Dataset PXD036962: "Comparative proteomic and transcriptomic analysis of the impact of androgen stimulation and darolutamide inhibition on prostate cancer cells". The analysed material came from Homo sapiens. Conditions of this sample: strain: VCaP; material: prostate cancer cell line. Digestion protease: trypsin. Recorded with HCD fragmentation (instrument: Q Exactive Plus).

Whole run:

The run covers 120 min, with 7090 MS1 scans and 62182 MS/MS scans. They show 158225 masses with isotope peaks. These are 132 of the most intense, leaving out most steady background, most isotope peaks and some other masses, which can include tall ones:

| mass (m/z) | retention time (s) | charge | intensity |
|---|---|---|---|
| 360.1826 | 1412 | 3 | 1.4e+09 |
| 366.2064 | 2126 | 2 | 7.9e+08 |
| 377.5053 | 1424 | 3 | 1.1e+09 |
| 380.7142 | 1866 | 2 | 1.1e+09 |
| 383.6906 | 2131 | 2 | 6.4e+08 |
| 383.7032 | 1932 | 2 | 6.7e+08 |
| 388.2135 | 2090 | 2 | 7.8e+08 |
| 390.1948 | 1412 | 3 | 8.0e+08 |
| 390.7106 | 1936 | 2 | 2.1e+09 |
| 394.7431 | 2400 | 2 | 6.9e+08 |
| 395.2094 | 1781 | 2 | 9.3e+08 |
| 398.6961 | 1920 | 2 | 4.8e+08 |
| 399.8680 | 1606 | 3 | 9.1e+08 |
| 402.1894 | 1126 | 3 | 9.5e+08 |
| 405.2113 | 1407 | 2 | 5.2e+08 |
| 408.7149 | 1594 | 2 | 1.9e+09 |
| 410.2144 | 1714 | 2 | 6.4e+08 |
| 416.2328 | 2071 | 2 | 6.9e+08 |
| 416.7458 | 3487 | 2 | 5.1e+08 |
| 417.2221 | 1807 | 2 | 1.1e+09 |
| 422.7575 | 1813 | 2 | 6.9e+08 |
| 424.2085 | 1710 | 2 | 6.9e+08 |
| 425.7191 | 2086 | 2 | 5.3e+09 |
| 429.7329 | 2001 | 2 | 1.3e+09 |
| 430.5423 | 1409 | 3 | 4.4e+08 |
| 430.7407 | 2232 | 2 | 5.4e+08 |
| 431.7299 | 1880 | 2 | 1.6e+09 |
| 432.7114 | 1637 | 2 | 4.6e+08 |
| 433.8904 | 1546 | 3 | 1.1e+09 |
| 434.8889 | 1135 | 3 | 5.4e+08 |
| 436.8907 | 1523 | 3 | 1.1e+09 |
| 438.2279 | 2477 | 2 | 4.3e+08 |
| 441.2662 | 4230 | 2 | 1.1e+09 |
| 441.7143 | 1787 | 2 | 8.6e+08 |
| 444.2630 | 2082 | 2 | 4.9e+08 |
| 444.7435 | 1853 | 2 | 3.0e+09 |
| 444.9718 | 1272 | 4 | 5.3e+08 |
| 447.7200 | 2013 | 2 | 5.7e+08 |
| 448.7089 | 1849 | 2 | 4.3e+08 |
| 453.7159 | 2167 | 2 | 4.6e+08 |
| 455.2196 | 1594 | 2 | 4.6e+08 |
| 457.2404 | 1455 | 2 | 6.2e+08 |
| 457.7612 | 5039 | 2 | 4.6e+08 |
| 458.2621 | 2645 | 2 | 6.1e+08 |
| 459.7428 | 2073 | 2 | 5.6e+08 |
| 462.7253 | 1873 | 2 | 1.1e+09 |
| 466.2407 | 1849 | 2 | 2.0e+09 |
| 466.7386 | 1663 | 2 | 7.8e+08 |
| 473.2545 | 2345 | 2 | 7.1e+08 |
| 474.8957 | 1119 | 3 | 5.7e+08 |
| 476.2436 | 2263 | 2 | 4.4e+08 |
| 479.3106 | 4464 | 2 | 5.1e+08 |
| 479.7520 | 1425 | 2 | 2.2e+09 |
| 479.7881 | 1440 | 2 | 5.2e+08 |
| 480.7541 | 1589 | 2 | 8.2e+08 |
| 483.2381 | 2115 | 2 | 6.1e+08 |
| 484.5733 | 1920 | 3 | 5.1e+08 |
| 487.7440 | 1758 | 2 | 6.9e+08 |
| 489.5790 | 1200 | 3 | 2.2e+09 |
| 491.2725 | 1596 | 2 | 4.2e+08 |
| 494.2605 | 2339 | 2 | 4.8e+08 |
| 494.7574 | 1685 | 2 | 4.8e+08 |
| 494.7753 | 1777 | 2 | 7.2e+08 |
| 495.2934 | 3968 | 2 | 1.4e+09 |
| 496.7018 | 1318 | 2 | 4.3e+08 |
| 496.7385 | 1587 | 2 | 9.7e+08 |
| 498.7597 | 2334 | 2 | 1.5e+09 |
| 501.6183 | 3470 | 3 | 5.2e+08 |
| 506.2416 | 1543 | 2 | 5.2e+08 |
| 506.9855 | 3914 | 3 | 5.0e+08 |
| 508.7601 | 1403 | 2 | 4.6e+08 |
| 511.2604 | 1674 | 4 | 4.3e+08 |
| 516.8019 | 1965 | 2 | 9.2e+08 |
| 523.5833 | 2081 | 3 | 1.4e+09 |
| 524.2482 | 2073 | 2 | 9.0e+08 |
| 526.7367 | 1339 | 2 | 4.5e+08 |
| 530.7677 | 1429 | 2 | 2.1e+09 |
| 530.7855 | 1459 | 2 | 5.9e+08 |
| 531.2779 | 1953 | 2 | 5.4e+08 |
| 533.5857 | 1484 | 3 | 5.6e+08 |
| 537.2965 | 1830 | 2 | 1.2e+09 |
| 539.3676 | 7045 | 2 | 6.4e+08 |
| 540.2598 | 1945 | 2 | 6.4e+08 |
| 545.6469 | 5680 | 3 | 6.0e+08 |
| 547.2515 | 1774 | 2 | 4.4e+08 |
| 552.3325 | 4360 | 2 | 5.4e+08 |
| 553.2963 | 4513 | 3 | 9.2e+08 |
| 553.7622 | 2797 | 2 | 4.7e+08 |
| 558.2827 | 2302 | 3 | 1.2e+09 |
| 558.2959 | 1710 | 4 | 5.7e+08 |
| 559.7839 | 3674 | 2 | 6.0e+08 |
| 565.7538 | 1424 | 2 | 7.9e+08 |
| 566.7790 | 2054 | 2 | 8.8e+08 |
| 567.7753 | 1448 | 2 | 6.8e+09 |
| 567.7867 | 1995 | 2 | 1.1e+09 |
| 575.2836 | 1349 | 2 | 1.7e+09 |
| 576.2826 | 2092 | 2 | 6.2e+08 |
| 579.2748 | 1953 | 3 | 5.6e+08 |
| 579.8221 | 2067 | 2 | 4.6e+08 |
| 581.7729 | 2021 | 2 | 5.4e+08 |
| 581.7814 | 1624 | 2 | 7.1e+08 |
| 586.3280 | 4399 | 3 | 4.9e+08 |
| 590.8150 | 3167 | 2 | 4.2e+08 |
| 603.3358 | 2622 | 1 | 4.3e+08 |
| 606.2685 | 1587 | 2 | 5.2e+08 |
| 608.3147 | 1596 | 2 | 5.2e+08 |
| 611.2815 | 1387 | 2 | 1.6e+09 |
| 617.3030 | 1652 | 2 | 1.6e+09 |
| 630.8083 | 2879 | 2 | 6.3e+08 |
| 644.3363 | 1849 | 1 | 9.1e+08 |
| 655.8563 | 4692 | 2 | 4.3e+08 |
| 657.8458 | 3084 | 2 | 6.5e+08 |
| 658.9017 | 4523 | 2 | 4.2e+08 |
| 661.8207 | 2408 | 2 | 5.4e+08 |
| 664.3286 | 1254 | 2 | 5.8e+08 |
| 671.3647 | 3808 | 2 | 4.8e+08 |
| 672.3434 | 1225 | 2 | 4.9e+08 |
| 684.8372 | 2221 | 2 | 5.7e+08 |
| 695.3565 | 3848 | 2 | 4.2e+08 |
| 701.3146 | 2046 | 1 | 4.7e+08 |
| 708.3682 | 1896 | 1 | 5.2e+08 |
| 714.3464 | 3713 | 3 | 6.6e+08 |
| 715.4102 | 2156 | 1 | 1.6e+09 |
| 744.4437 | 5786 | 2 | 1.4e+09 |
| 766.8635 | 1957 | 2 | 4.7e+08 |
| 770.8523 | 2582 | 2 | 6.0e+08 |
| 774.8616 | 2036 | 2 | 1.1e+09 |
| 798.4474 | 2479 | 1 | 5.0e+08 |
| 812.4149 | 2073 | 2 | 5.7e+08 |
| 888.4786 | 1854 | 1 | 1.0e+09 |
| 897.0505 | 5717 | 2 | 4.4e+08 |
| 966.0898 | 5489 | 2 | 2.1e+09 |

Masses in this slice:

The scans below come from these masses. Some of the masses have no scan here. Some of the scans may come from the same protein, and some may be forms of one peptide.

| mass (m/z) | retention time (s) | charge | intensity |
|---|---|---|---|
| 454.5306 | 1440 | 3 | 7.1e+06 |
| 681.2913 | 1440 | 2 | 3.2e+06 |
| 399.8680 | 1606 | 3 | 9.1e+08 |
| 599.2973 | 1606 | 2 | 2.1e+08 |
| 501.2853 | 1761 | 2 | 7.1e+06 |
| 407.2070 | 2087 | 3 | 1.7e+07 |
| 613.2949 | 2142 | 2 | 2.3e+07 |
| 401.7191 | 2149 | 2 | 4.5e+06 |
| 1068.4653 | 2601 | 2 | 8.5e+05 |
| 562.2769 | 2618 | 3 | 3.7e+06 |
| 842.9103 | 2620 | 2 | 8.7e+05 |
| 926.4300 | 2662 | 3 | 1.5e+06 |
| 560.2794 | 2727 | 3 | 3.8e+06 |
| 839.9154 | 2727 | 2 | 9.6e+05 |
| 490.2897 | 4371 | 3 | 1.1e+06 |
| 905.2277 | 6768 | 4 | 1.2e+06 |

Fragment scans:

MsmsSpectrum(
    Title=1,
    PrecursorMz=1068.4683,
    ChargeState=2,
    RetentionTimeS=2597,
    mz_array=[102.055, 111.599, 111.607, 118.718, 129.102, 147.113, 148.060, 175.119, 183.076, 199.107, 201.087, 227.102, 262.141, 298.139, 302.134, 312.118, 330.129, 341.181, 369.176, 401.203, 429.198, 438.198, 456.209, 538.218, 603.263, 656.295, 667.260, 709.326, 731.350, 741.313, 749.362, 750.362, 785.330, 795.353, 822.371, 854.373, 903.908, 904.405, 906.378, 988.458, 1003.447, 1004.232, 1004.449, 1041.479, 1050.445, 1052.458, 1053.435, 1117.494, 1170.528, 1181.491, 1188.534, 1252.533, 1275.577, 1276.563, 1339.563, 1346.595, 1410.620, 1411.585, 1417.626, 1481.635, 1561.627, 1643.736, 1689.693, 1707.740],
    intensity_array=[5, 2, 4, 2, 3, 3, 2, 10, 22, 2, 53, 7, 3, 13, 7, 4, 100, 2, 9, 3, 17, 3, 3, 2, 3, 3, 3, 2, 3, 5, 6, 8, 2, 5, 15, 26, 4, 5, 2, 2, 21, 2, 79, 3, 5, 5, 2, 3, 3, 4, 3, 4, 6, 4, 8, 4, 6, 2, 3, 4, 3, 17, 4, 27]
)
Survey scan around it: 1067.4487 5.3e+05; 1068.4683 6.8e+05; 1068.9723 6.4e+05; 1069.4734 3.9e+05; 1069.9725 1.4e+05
Ranked matches:
* (ac)-SAEVPEAASAEEQKEM(ox)EDK: almost certain
Protein: cAMP-regulated phosphoprotein 19 (ARPP19, P56211)
Matched peaks:
147.113: y1
262.141: y2
538.218: y4
667.260: y5
795.353: y6
1052.458: y8
1181.491: y9
1252.533: y10
1339.563: y11
1410.620: y12
1481.635: y13
1707.740: y15
854.373: y15²⁺
903.908: y16²⁺
201.087: b2
330.129: b3
429.198: b4
129.102: y1-H2O
603.263: y5-CH4SO
906.378: y7-NH3
988.458: y8-CH4SO
1117.494: y9-CH4SO
1188.534: y10-CH4SO
1275.577: y11-CH4SO
1643.736: y15-CH4SO
822.371: y15-CH4SO²⁺
183.076: b2-H2O
312.118: b3-H2O
102.055: a1
302.134: a3
401.203: a4
199.107: internal PE-CO
227.102: internal PE
298.139: internal PEA
369.176: internal PEAA
456.209: internal PEAAS
904.405: y16²⁺ iso1

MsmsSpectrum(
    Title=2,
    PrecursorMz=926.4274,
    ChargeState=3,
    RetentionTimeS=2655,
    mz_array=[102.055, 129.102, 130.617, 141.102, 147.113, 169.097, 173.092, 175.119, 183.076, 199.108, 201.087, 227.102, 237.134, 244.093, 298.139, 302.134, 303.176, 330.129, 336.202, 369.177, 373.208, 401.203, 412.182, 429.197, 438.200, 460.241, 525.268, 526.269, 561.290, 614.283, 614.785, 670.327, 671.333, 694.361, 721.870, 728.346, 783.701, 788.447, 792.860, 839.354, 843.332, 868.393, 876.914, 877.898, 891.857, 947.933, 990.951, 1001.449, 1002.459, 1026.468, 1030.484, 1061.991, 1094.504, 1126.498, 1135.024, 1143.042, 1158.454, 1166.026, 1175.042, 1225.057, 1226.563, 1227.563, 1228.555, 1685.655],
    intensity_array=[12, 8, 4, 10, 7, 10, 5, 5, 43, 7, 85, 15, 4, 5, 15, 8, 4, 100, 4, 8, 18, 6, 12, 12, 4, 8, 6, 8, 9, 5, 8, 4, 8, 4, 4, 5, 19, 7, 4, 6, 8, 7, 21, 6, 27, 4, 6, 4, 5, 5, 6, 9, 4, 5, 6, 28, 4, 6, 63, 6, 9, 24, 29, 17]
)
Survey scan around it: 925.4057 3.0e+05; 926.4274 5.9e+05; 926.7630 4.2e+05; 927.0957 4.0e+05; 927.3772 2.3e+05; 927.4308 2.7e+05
Relative to scan 1, the neutral mass is about 641.34 Da heavier. Shared peaks include that scan's b2, b3, b4 and y1. Moved by the same mass, divided by the ion's charge: that scan's y15²⁺ to 1175.042 (y21²⁺ here).
Ranked matches:
* (ac)-SAEVPEAASAEEQKEM(ox)EDKVTSPEK: almost certain
Protein: cAMP-regulated phosphoprotein 19 (ARPP19, P56211)
Matched peaks:
147.113: y1
373.208: y3
460.241: y4
561.290: y5
788.447: y7
990.951: y17²⁺
1026.468: y18²⁺
1061.991: y19²⁺
1126.498: y20²⁺
1175.042: y21²⁺
201.087: b2
330.129: b3
429.197: b4
129.102: y1-H2O
1143.042: y21-CH4SO²⁺
1166.026: y21-H2O²⁺
183.076: b2-H2O
102.055: a1
173.092: a2
302.134: a3
401.203: a4
199.108: internal PE-CO
227.102: internal PE
298.139: internal PEA
369.177: internal PEAA

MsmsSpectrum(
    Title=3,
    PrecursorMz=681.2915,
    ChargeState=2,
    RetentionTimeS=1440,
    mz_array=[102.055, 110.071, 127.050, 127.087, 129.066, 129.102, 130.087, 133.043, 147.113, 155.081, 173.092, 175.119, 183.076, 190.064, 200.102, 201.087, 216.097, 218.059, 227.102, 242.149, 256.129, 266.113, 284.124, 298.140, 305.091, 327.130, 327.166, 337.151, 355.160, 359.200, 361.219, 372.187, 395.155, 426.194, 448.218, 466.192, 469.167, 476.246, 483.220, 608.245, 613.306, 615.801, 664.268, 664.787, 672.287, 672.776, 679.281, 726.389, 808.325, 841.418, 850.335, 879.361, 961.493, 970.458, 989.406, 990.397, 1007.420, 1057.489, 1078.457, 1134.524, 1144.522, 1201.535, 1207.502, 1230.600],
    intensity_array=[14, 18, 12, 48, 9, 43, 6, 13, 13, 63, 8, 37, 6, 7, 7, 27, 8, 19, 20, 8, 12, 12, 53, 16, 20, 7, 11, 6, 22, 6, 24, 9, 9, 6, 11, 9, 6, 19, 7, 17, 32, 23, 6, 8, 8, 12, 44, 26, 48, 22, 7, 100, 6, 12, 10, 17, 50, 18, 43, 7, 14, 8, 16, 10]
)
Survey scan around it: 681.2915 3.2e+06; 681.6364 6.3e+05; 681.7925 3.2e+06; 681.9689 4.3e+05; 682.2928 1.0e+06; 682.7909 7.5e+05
Ranked matches:
* C(cam)GSSEDLHDSVR: almost certain
Protein: Hepatoma-derived growth factor-related protein 2 (HDGFL2, Q7Z4V5)
Matched peaks:
175.119: y1
361.219: y3
476.246: y4
613.306: y5
726.389: y6
841.418: y7
970.458: y8
1057.489: y9
1144.522: y10
1201.535: y11
218.059: b2
305.091: b3
133.043: a1
190.064: a2
672.287: parent-H2O²⁺
672.776: parent-NH3²⁺
102.055: E immonium
110.071: H immonium

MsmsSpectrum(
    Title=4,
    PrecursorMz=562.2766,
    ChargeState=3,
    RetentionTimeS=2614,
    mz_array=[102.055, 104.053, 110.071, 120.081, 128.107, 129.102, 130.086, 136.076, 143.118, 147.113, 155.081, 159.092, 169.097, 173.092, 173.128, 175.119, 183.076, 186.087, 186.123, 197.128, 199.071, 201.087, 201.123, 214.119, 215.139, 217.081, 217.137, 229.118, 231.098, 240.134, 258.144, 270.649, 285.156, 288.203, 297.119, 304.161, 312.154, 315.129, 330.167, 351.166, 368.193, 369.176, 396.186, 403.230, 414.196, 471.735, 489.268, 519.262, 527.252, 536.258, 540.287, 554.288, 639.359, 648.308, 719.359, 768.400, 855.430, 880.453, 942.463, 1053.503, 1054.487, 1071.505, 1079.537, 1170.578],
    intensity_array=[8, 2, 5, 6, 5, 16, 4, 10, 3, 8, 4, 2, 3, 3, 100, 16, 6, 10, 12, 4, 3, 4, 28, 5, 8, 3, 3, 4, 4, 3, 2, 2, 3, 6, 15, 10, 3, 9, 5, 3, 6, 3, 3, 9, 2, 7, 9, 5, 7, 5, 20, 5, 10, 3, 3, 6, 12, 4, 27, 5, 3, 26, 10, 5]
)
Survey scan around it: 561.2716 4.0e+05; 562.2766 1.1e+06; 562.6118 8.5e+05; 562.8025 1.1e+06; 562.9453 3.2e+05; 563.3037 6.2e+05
Ranked matches:
* SIEANVESSEVHVER: almost certain
Protein: Syntaxin-12 (STX12, Q86Y82)
Matched peaks:
175.119: y1
304.161: y2
403.230: y3
540.287: y4
270.649: y4²⁺
639.359: y5
768.400: y6
855.430: y7
942.463: y8
471.735: y8²⁺
1071.505: y9
536.258: y9²⁺
1170.578: y10
201.123: b2
330.167: b3
1053.503: y9-H2O
1054.487: y9-NH3
527.252: y9-H2O²⁺
312.154: b3-H2O
173.128: a2
173.092: internal EA-CO
183.076: internal EA-H2O
186.087: internal AN
186.123: internal NV-CO
199.071: internal ES-H2O
201.087: internal EA
214.119: internal NV
217.081: internal ES
229.118: internal VE
285.156: internal ANV
297.119: internal EAN-H2O
315.129: internal EAN
414.196: internal EANV
102.055: E immonium
110.071: H immonium

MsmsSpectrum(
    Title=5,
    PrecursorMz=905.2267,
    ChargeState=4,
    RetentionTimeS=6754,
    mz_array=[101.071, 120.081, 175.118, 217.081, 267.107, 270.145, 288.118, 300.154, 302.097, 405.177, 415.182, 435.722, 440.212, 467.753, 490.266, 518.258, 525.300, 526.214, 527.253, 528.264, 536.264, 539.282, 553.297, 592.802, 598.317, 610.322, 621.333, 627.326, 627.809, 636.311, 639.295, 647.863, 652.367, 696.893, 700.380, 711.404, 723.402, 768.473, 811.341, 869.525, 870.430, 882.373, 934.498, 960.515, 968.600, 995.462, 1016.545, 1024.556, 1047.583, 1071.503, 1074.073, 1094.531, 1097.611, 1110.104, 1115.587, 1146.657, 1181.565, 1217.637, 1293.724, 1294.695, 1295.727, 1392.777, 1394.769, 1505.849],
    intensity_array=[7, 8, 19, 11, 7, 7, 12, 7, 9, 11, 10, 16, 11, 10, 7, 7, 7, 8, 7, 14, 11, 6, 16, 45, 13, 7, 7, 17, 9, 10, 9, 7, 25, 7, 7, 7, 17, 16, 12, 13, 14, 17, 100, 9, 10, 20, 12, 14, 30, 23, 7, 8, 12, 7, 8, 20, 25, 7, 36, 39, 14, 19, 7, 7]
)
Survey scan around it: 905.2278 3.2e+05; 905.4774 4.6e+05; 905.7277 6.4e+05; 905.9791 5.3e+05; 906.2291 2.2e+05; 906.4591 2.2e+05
Ranked matches:
* LPENVVAM(ox)SNLSEAVQDADLLVFVIPHQFIHR: almost certain
Protein: Glycerol-3-phosphate dehydrogenase 1-like protein (GPD1L, Q8N335)
Matched peaks:
175.118: y1
700.380: y5
934.498: y7
467.753: y7²⁺
1047.583: y8
1146.657: y9
1293.724: y10
1392.777: y11
696.893: y11²⁺
1505.849: y12
960.515: y16²⁺
1024.556: y17²⁺
1074.073: y18²⁺
1217.637: y21²⁺
553.297: b5
652.367: b6
723.402: b7
870.430: b8
1071.503: b10
536.264: b5-NH3
525.300: a5
217.081: internal SE
288.118: internal SEA
300.154: internal EAV
302.097: internal DAD
405.177: internal VAM(ox)S
415.182: internal DADL
440.212: internal PENV
539.282: internal PENVV
610.322: internal PENVVA
101.071: Q immonium
120.081: F immonium

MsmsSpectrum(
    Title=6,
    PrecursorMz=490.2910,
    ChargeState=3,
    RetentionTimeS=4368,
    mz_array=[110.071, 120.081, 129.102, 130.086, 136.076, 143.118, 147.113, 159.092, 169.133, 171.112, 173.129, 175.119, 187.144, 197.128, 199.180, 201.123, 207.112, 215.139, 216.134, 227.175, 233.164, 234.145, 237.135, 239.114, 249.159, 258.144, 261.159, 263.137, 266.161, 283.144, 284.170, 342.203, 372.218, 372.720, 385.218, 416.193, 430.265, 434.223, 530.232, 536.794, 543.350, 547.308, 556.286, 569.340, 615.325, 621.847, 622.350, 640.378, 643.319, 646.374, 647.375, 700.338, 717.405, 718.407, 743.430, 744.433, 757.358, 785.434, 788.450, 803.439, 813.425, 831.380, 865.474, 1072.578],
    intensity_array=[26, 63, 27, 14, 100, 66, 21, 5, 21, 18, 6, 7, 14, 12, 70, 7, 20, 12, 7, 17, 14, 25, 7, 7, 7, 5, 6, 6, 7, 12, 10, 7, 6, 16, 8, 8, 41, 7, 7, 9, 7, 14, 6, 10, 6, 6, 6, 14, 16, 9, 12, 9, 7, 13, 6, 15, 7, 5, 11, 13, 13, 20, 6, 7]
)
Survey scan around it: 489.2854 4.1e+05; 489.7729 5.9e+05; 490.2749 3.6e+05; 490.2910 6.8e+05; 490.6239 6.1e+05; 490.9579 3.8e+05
Ranked matches:
* ILGLSGTFHIPVSK: highly likely
Protein: Sodium/bile acid cotransporter 5 (SLC10A5, Q5PT55)
Matched peaks:
147.113: y1
234.145: y2
430.265: y4
543.350: y5
1072.578: y10
536.794: y10²⁺
621.847: y12²⁺
227.175: b2
129.102: y1-H2O
130.086: y1-NH3
216.134: y2-H2O
199.180: a2
258.144: internal GLS
110.071: H immonium
120.081: F immonium
622.350: y12²⁺ iso1
Apparently also in the isolation window: GIVHTQAGYLLYAALTHK, 4+, precursor 489.77. Ions: b2 171.112, y2 284.170, y3 385.218, y5 569.340, y6 640.378, y7 803.439

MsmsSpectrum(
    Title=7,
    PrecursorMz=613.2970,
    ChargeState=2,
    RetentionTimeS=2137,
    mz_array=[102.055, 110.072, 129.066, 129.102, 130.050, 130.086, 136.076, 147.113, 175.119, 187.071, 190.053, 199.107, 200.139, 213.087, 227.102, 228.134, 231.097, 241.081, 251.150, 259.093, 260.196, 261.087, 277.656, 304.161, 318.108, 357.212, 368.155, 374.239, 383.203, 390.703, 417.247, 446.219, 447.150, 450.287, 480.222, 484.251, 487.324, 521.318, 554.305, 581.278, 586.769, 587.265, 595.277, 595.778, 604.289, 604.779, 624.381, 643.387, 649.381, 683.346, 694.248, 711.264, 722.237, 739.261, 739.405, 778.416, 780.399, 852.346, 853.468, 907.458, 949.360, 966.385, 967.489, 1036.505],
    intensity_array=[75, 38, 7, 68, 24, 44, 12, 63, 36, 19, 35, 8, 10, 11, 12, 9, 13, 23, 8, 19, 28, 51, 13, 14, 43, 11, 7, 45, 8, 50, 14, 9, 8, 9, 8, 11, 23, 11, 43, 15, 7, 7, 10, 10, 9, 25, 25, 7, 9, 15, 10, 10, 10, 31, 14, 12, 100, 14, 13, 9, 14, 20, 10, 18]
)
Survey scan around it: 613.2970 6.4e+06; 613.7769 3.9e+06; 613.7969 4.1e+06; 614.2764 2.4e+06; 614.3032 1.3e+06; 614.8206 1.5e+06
Ranked matches:
* (fo)-TENNDHINLK: highly likely
Protein: Small ubiquitin-related modifier 2 (SUMO2, P61956)
Matched peaks:
147.113: y1
260.196: y2
374.239: y3
487.324: y4
624.381: y5
739.405: y6
967.489: y8
484.251: y8²⁺
130.050: b1
259.093: b2
739.261: b6
852.346: b7
966.385: b8
129.102: y1-H2O
130.086: y1-NH3
357.212: y3-NH3
241.081: b2-H2O
722.237: b6-NH3
949.360: b8-NH3
102.055: a1
231.097: a2
711.264: a6
604.289: parent-H2O²⁺
604.779: parent-NH3²⁺
200.139: internal IN-CO
228.134: internal IN
251.150: internal HI
480.222: internal NDHI
110.072: H immonium

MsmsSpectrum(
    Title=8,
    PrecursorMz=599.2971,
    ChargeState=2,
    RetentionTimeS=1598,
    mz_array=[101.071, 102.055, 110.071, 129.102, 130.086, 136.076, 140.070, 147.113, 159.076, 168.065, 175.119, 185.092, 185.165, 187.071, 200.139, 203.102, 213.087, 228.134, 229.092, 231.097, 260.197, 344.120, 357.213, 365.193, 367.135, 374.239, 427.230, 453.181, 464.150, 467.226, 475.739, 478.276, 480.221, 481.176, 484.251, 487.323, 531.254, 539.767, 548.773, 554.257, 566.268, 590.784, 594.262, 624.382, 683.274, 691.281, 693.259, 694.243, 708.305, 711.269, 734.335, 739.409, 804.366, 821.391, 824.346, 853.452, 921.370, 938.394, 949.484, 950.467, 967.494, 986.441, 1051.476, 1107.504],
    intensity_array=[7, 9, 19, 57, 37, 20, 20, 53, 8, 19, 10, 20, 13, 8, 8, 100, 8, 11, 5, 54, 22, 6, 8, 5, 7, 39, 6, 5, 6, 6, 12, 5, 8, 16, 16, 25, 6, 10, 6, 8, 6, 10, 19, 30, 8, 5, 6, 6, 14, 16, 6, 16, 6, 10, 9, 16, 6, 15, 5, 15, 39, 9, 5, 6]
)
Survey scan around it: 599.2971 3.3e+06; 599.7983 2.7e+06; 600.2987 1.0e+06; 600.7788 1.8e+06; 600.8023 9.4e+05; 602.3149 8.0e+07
Against scan 7, this peptide measures about 28.00 Da lighter. Shared peaks include scan 7's y1, y2, y3, y4, y5, y6, y8 and y8²⁺. Shifted by that mass: that scan's b2 to 231.097, b6 to 711.269, b7 to 824.346, b8 to 938.394.
Ranked matches:
* TENNDHINLK: almost certain
Protein: Small ubiquitin-related modifier 2 (SUMO2, P61956)
Matched peaks:
147.113: y1
260.197: y2
374.239: y3
487.323: y4
624.382: y5
739.409: y6
853.452: y7
427.230: y7²⁺
967.494: y8
484.251: y8²⁺
548.773: y9²⁺
231.097: b2
711.269: b6
824.346: b7
938.394: b8
1051.476: b9
129.102: y1-H2O
130.086: y1-NH3
357.213: y3-NH3
949.484: y8-H2O
950.467: y8-NH3
475.739: y8-NH3²⁺
539.767: y9-H2O²⁺
213.087: b2-H2O
693.259: b6-H2O
694.243: b6-NH3
921.370: b8-NH3
203.102: a2
683.274: a6
590.784: parent-NH3²⁺
200.139: internal IN-CO
228.134: internal IN
229.092: internal NN
344.120: internal NND
365.193: internal HIN
367.135: internal NDH
478.276: internal HINL
480.221: internal NDHI
481.176: internal NNDH
102.055: E immonium
110.071: H immonium

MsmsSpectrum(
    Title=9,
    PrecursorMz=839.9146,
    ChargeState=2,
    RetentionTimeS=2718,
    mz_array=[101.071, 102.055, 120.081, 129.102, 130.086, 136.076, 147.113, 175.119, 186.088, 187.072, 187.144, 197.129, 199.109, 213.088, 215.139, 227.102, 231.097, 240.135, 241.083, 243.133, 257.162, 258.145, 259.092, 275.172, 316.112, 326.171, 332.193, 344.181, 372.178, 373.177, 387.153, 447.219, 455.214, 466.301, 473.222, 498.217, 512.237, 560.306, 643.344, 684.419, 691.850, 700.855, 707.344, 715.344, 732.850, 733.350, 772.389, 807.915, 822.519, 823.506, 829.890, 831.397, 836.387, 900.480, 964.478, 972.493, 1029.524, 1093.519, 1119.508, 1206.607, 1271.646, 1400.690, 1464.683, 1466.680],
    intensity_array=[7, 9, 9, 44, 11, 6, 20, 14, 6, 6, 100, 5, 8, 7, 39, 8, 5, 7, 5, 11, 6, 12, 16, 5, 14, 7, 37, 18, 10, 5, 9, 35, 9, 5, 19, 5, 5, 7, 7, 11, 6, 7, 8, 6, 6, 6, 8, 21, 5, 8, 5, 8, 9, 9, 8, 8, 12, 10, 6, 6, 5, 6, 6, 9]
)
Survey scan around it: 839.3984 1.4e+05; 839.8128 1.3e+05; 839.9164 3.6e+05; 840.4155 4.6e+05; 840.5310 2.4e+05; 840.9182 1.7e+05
Ranked matches:
* TIEELEKEM(ox)LN(deam)GQK: almost certain
Protein: Glycerol-3-phosphate dehydrogenase 1-like protein (GPD1L, Q8N335)
Matched peaks:
147.113: y1
275.172: y2
332.193: y3
447.219: y4
560.306: y5
707.344: y6
836.387: y7
964.478: y8
1093.519: y9
1206.607: y10
1464.683: y12
732.850: y12²⁺
215.139: b2
344.181: b3
473.222: b4
715.344: b6
972.493: b8
1119.508: b9
129.102: y1-H2O
130.086: y1-NH3
257.162: y2-H2O
258.145: y2-NH3
643.344: y6-CH4SO
900.480: y8-CH4SO
1029.524: y9-CH4SO
1271.646: y11-CH4SO
1400.690: y12-CH4SO
197.129: b2-H2O
326.171: b3-H2O
455.214: b4-H2O
187.144: a2
807.915: parent-CH4SO²⁺
831.397: parent-NH3²⁺
186.088: internal GQ
231.097: internal EE-CO
241.083: internal EE-H2O
243.133: internal IE
259.092: internal EE
372.178: internal IEE
101.071: Q immonium
102.055: E immonium
733.350: y12²⁺ iso1

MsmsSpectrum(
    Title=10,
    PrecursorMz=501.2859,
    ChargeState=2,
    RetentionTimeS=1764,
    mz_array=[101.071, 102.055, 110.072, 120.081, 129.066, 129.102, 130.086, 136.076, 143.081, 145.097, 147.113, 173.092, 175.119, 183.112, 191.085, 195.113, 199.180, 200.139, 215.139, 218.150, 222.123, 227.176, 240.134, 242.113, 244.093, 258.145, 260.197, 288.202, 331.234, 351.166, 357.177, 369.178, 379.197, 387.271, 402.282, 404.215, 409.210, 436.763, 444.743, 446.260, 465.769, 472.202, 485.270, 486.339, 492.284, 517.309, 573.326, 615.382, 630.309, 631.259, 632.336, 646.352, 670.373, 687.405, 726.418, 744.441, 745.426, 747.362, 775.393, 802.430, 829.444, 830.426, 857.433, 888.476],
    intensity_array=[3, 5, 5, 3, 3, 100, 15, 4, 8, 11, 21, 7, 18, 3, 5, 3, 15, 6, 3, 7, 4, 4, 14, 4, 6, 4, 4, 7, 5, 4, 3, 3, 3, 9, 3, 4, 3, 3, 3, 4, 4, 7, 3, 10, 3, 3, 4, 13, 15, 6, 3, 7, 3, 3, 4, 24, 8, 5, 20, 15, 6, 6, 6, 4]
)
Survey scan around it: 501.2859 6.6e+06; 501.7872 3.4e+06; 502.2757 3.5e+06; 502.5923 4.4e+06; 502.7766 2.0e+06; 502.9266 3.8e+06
Ranked matches:
* AKDQLDIAK: almost certain
Protein: Tetratricopeptide repeat protein 27 (TTC27, Q6P3X3)
Matched peaks:
147.113: y1
218.150: y2
331.234: y3
446.260: y4
687.405: y6
802.430: y7
465.769: y8²⁺
200.139: b2
129.102: y1-H2O
130.086: y1-NH3
670.373: y6-NH3
183.112: b2-NH3
492.284: parent-H2O²⁺
101.071: Q immonium

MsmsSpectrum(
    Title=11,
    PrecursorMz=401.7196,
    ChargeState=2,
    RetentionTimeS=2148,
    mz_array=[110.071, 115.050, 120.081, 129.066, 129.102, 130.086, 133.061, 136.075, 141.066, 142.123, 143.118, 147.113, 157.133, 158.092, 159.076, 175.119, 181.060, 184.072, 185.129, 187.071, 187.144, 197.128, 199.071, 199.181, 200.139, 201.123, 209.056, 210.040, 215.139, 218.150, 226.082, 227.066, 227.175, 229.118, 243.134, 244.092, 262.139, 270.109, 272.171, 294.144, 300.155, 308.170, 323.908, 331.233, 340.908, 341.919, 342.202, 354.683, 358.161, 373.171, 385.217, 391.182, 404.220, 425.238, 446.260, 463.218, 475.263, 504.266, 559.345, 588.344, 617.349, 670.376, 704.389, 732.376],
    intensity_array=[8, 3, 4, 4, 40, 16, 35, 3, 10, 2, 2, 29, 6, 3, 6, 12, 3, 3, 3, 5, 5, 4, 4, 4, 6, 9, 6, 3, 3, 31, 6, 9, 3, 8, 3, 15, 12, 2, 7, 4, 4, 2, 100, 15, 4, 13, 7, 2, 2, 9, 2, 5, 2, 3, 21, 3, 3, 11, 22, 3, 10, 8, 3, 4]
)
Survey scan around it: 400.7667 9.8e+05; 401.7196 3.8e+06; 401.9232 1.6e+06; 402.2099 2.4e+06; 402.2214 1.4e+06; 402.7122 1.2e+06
Compared with scan 10, this peptide measures about 199.13 Da lighter. The peaks in common include that scan's y1, y2, y3 and y4.
Ranked matches:
* DQLDIAK: almost certain
Protein: Tetratricopeptide repeat protein 27 (TTC27, Q6P3X3)
Matched peaks:
147.113: y1
218.150: y2
331.233: y3
446.260: y4
559.345: y5
244.092: b2
129.102: y1-H2O
130.086: y1-NH3
200.139: y2-H2O
201.123: y2-NH3
670.376: y6-NH3
226.082: b2-H2O
227.066: b2-NH3
342.202: internal LDI
Apparently also in the isolation window: ADILEDK, 2+, precursor 402.21. Ions: b2 187.071, y2 262.139, b3 300.155, y3 391.182, y4 504.266, y5 617.349, y6 732.376

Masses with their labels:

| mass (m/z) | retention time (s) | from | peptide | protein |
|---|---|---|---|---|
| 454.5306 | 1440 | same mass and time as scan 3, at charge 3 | C(cam)GSSEDLHDSVR | HDGFL2 |
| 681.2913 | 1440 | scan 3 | C(cam)GSSEDLHDSVR | HDGFL2 |
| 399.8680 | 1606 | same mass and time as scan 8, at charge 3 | TENNDHINLK | SUMO2 |
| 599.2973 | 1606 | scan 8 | TENNDHINLK | SUMO2 |
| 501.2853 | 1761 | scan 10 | AKDQLDIAK | TTC27 |
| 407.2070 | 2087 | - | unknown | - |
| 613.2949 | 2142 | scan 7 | (fo)-TENNDHINLK | SUMO2 |
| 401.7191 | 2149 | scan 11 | DQLDIAK | TTC27 |
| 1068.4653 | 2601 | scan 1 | (ac)-SAEVPEAASAEEQKEM(ox)EDK | ARPP19 |
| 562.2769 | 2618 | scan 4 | SIEANVESSEVHVER | STX12 |
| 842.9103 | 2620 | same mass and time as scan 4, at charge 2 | SIEANVESSEVHVER | STX12 |
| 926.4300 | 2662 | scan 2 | (ac)-SAEVPEAASAEEQKEM(ox)EDKVTSPEK | ARPP19 |
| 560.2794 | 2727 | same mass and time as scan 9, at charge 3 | TIEELEKEM(ox)LN(deam)GQK | GPD1L |
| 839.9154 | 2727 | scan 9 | TIEELEKEM(ox)LN(deam)GQK | GPD1L |
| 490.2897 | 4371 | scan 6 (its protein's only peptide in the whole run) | ILGLSGTFHIPVSK | SLC10A5 (rests on one peptide) |
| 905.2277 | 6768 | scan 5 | LPENVVAM(ox)SNLSEAVQDADLLVFVIPHQFIHR | GPD1L |

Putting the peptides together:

- Scans 1 and 2: 2 peptides of cAMP-regulated phosphoprotein 19 (ARPP19, P56211). These scans cover residues 2-26 of its 112 residues.
- Scans 5 and 9: 2 peptides of Glycerol-3-phosphate dehydrogenase 1-like protein (GPD1L, Q8N335). These scans cover residues 71-102 and 285-298 of its 351 residues.
- Scans 10 and 11: 2 peptides of Tetratricopeptide repeat protein 27 (TTC27, Q6P3X3). These scans cover residues 250-258 of its 843 residues.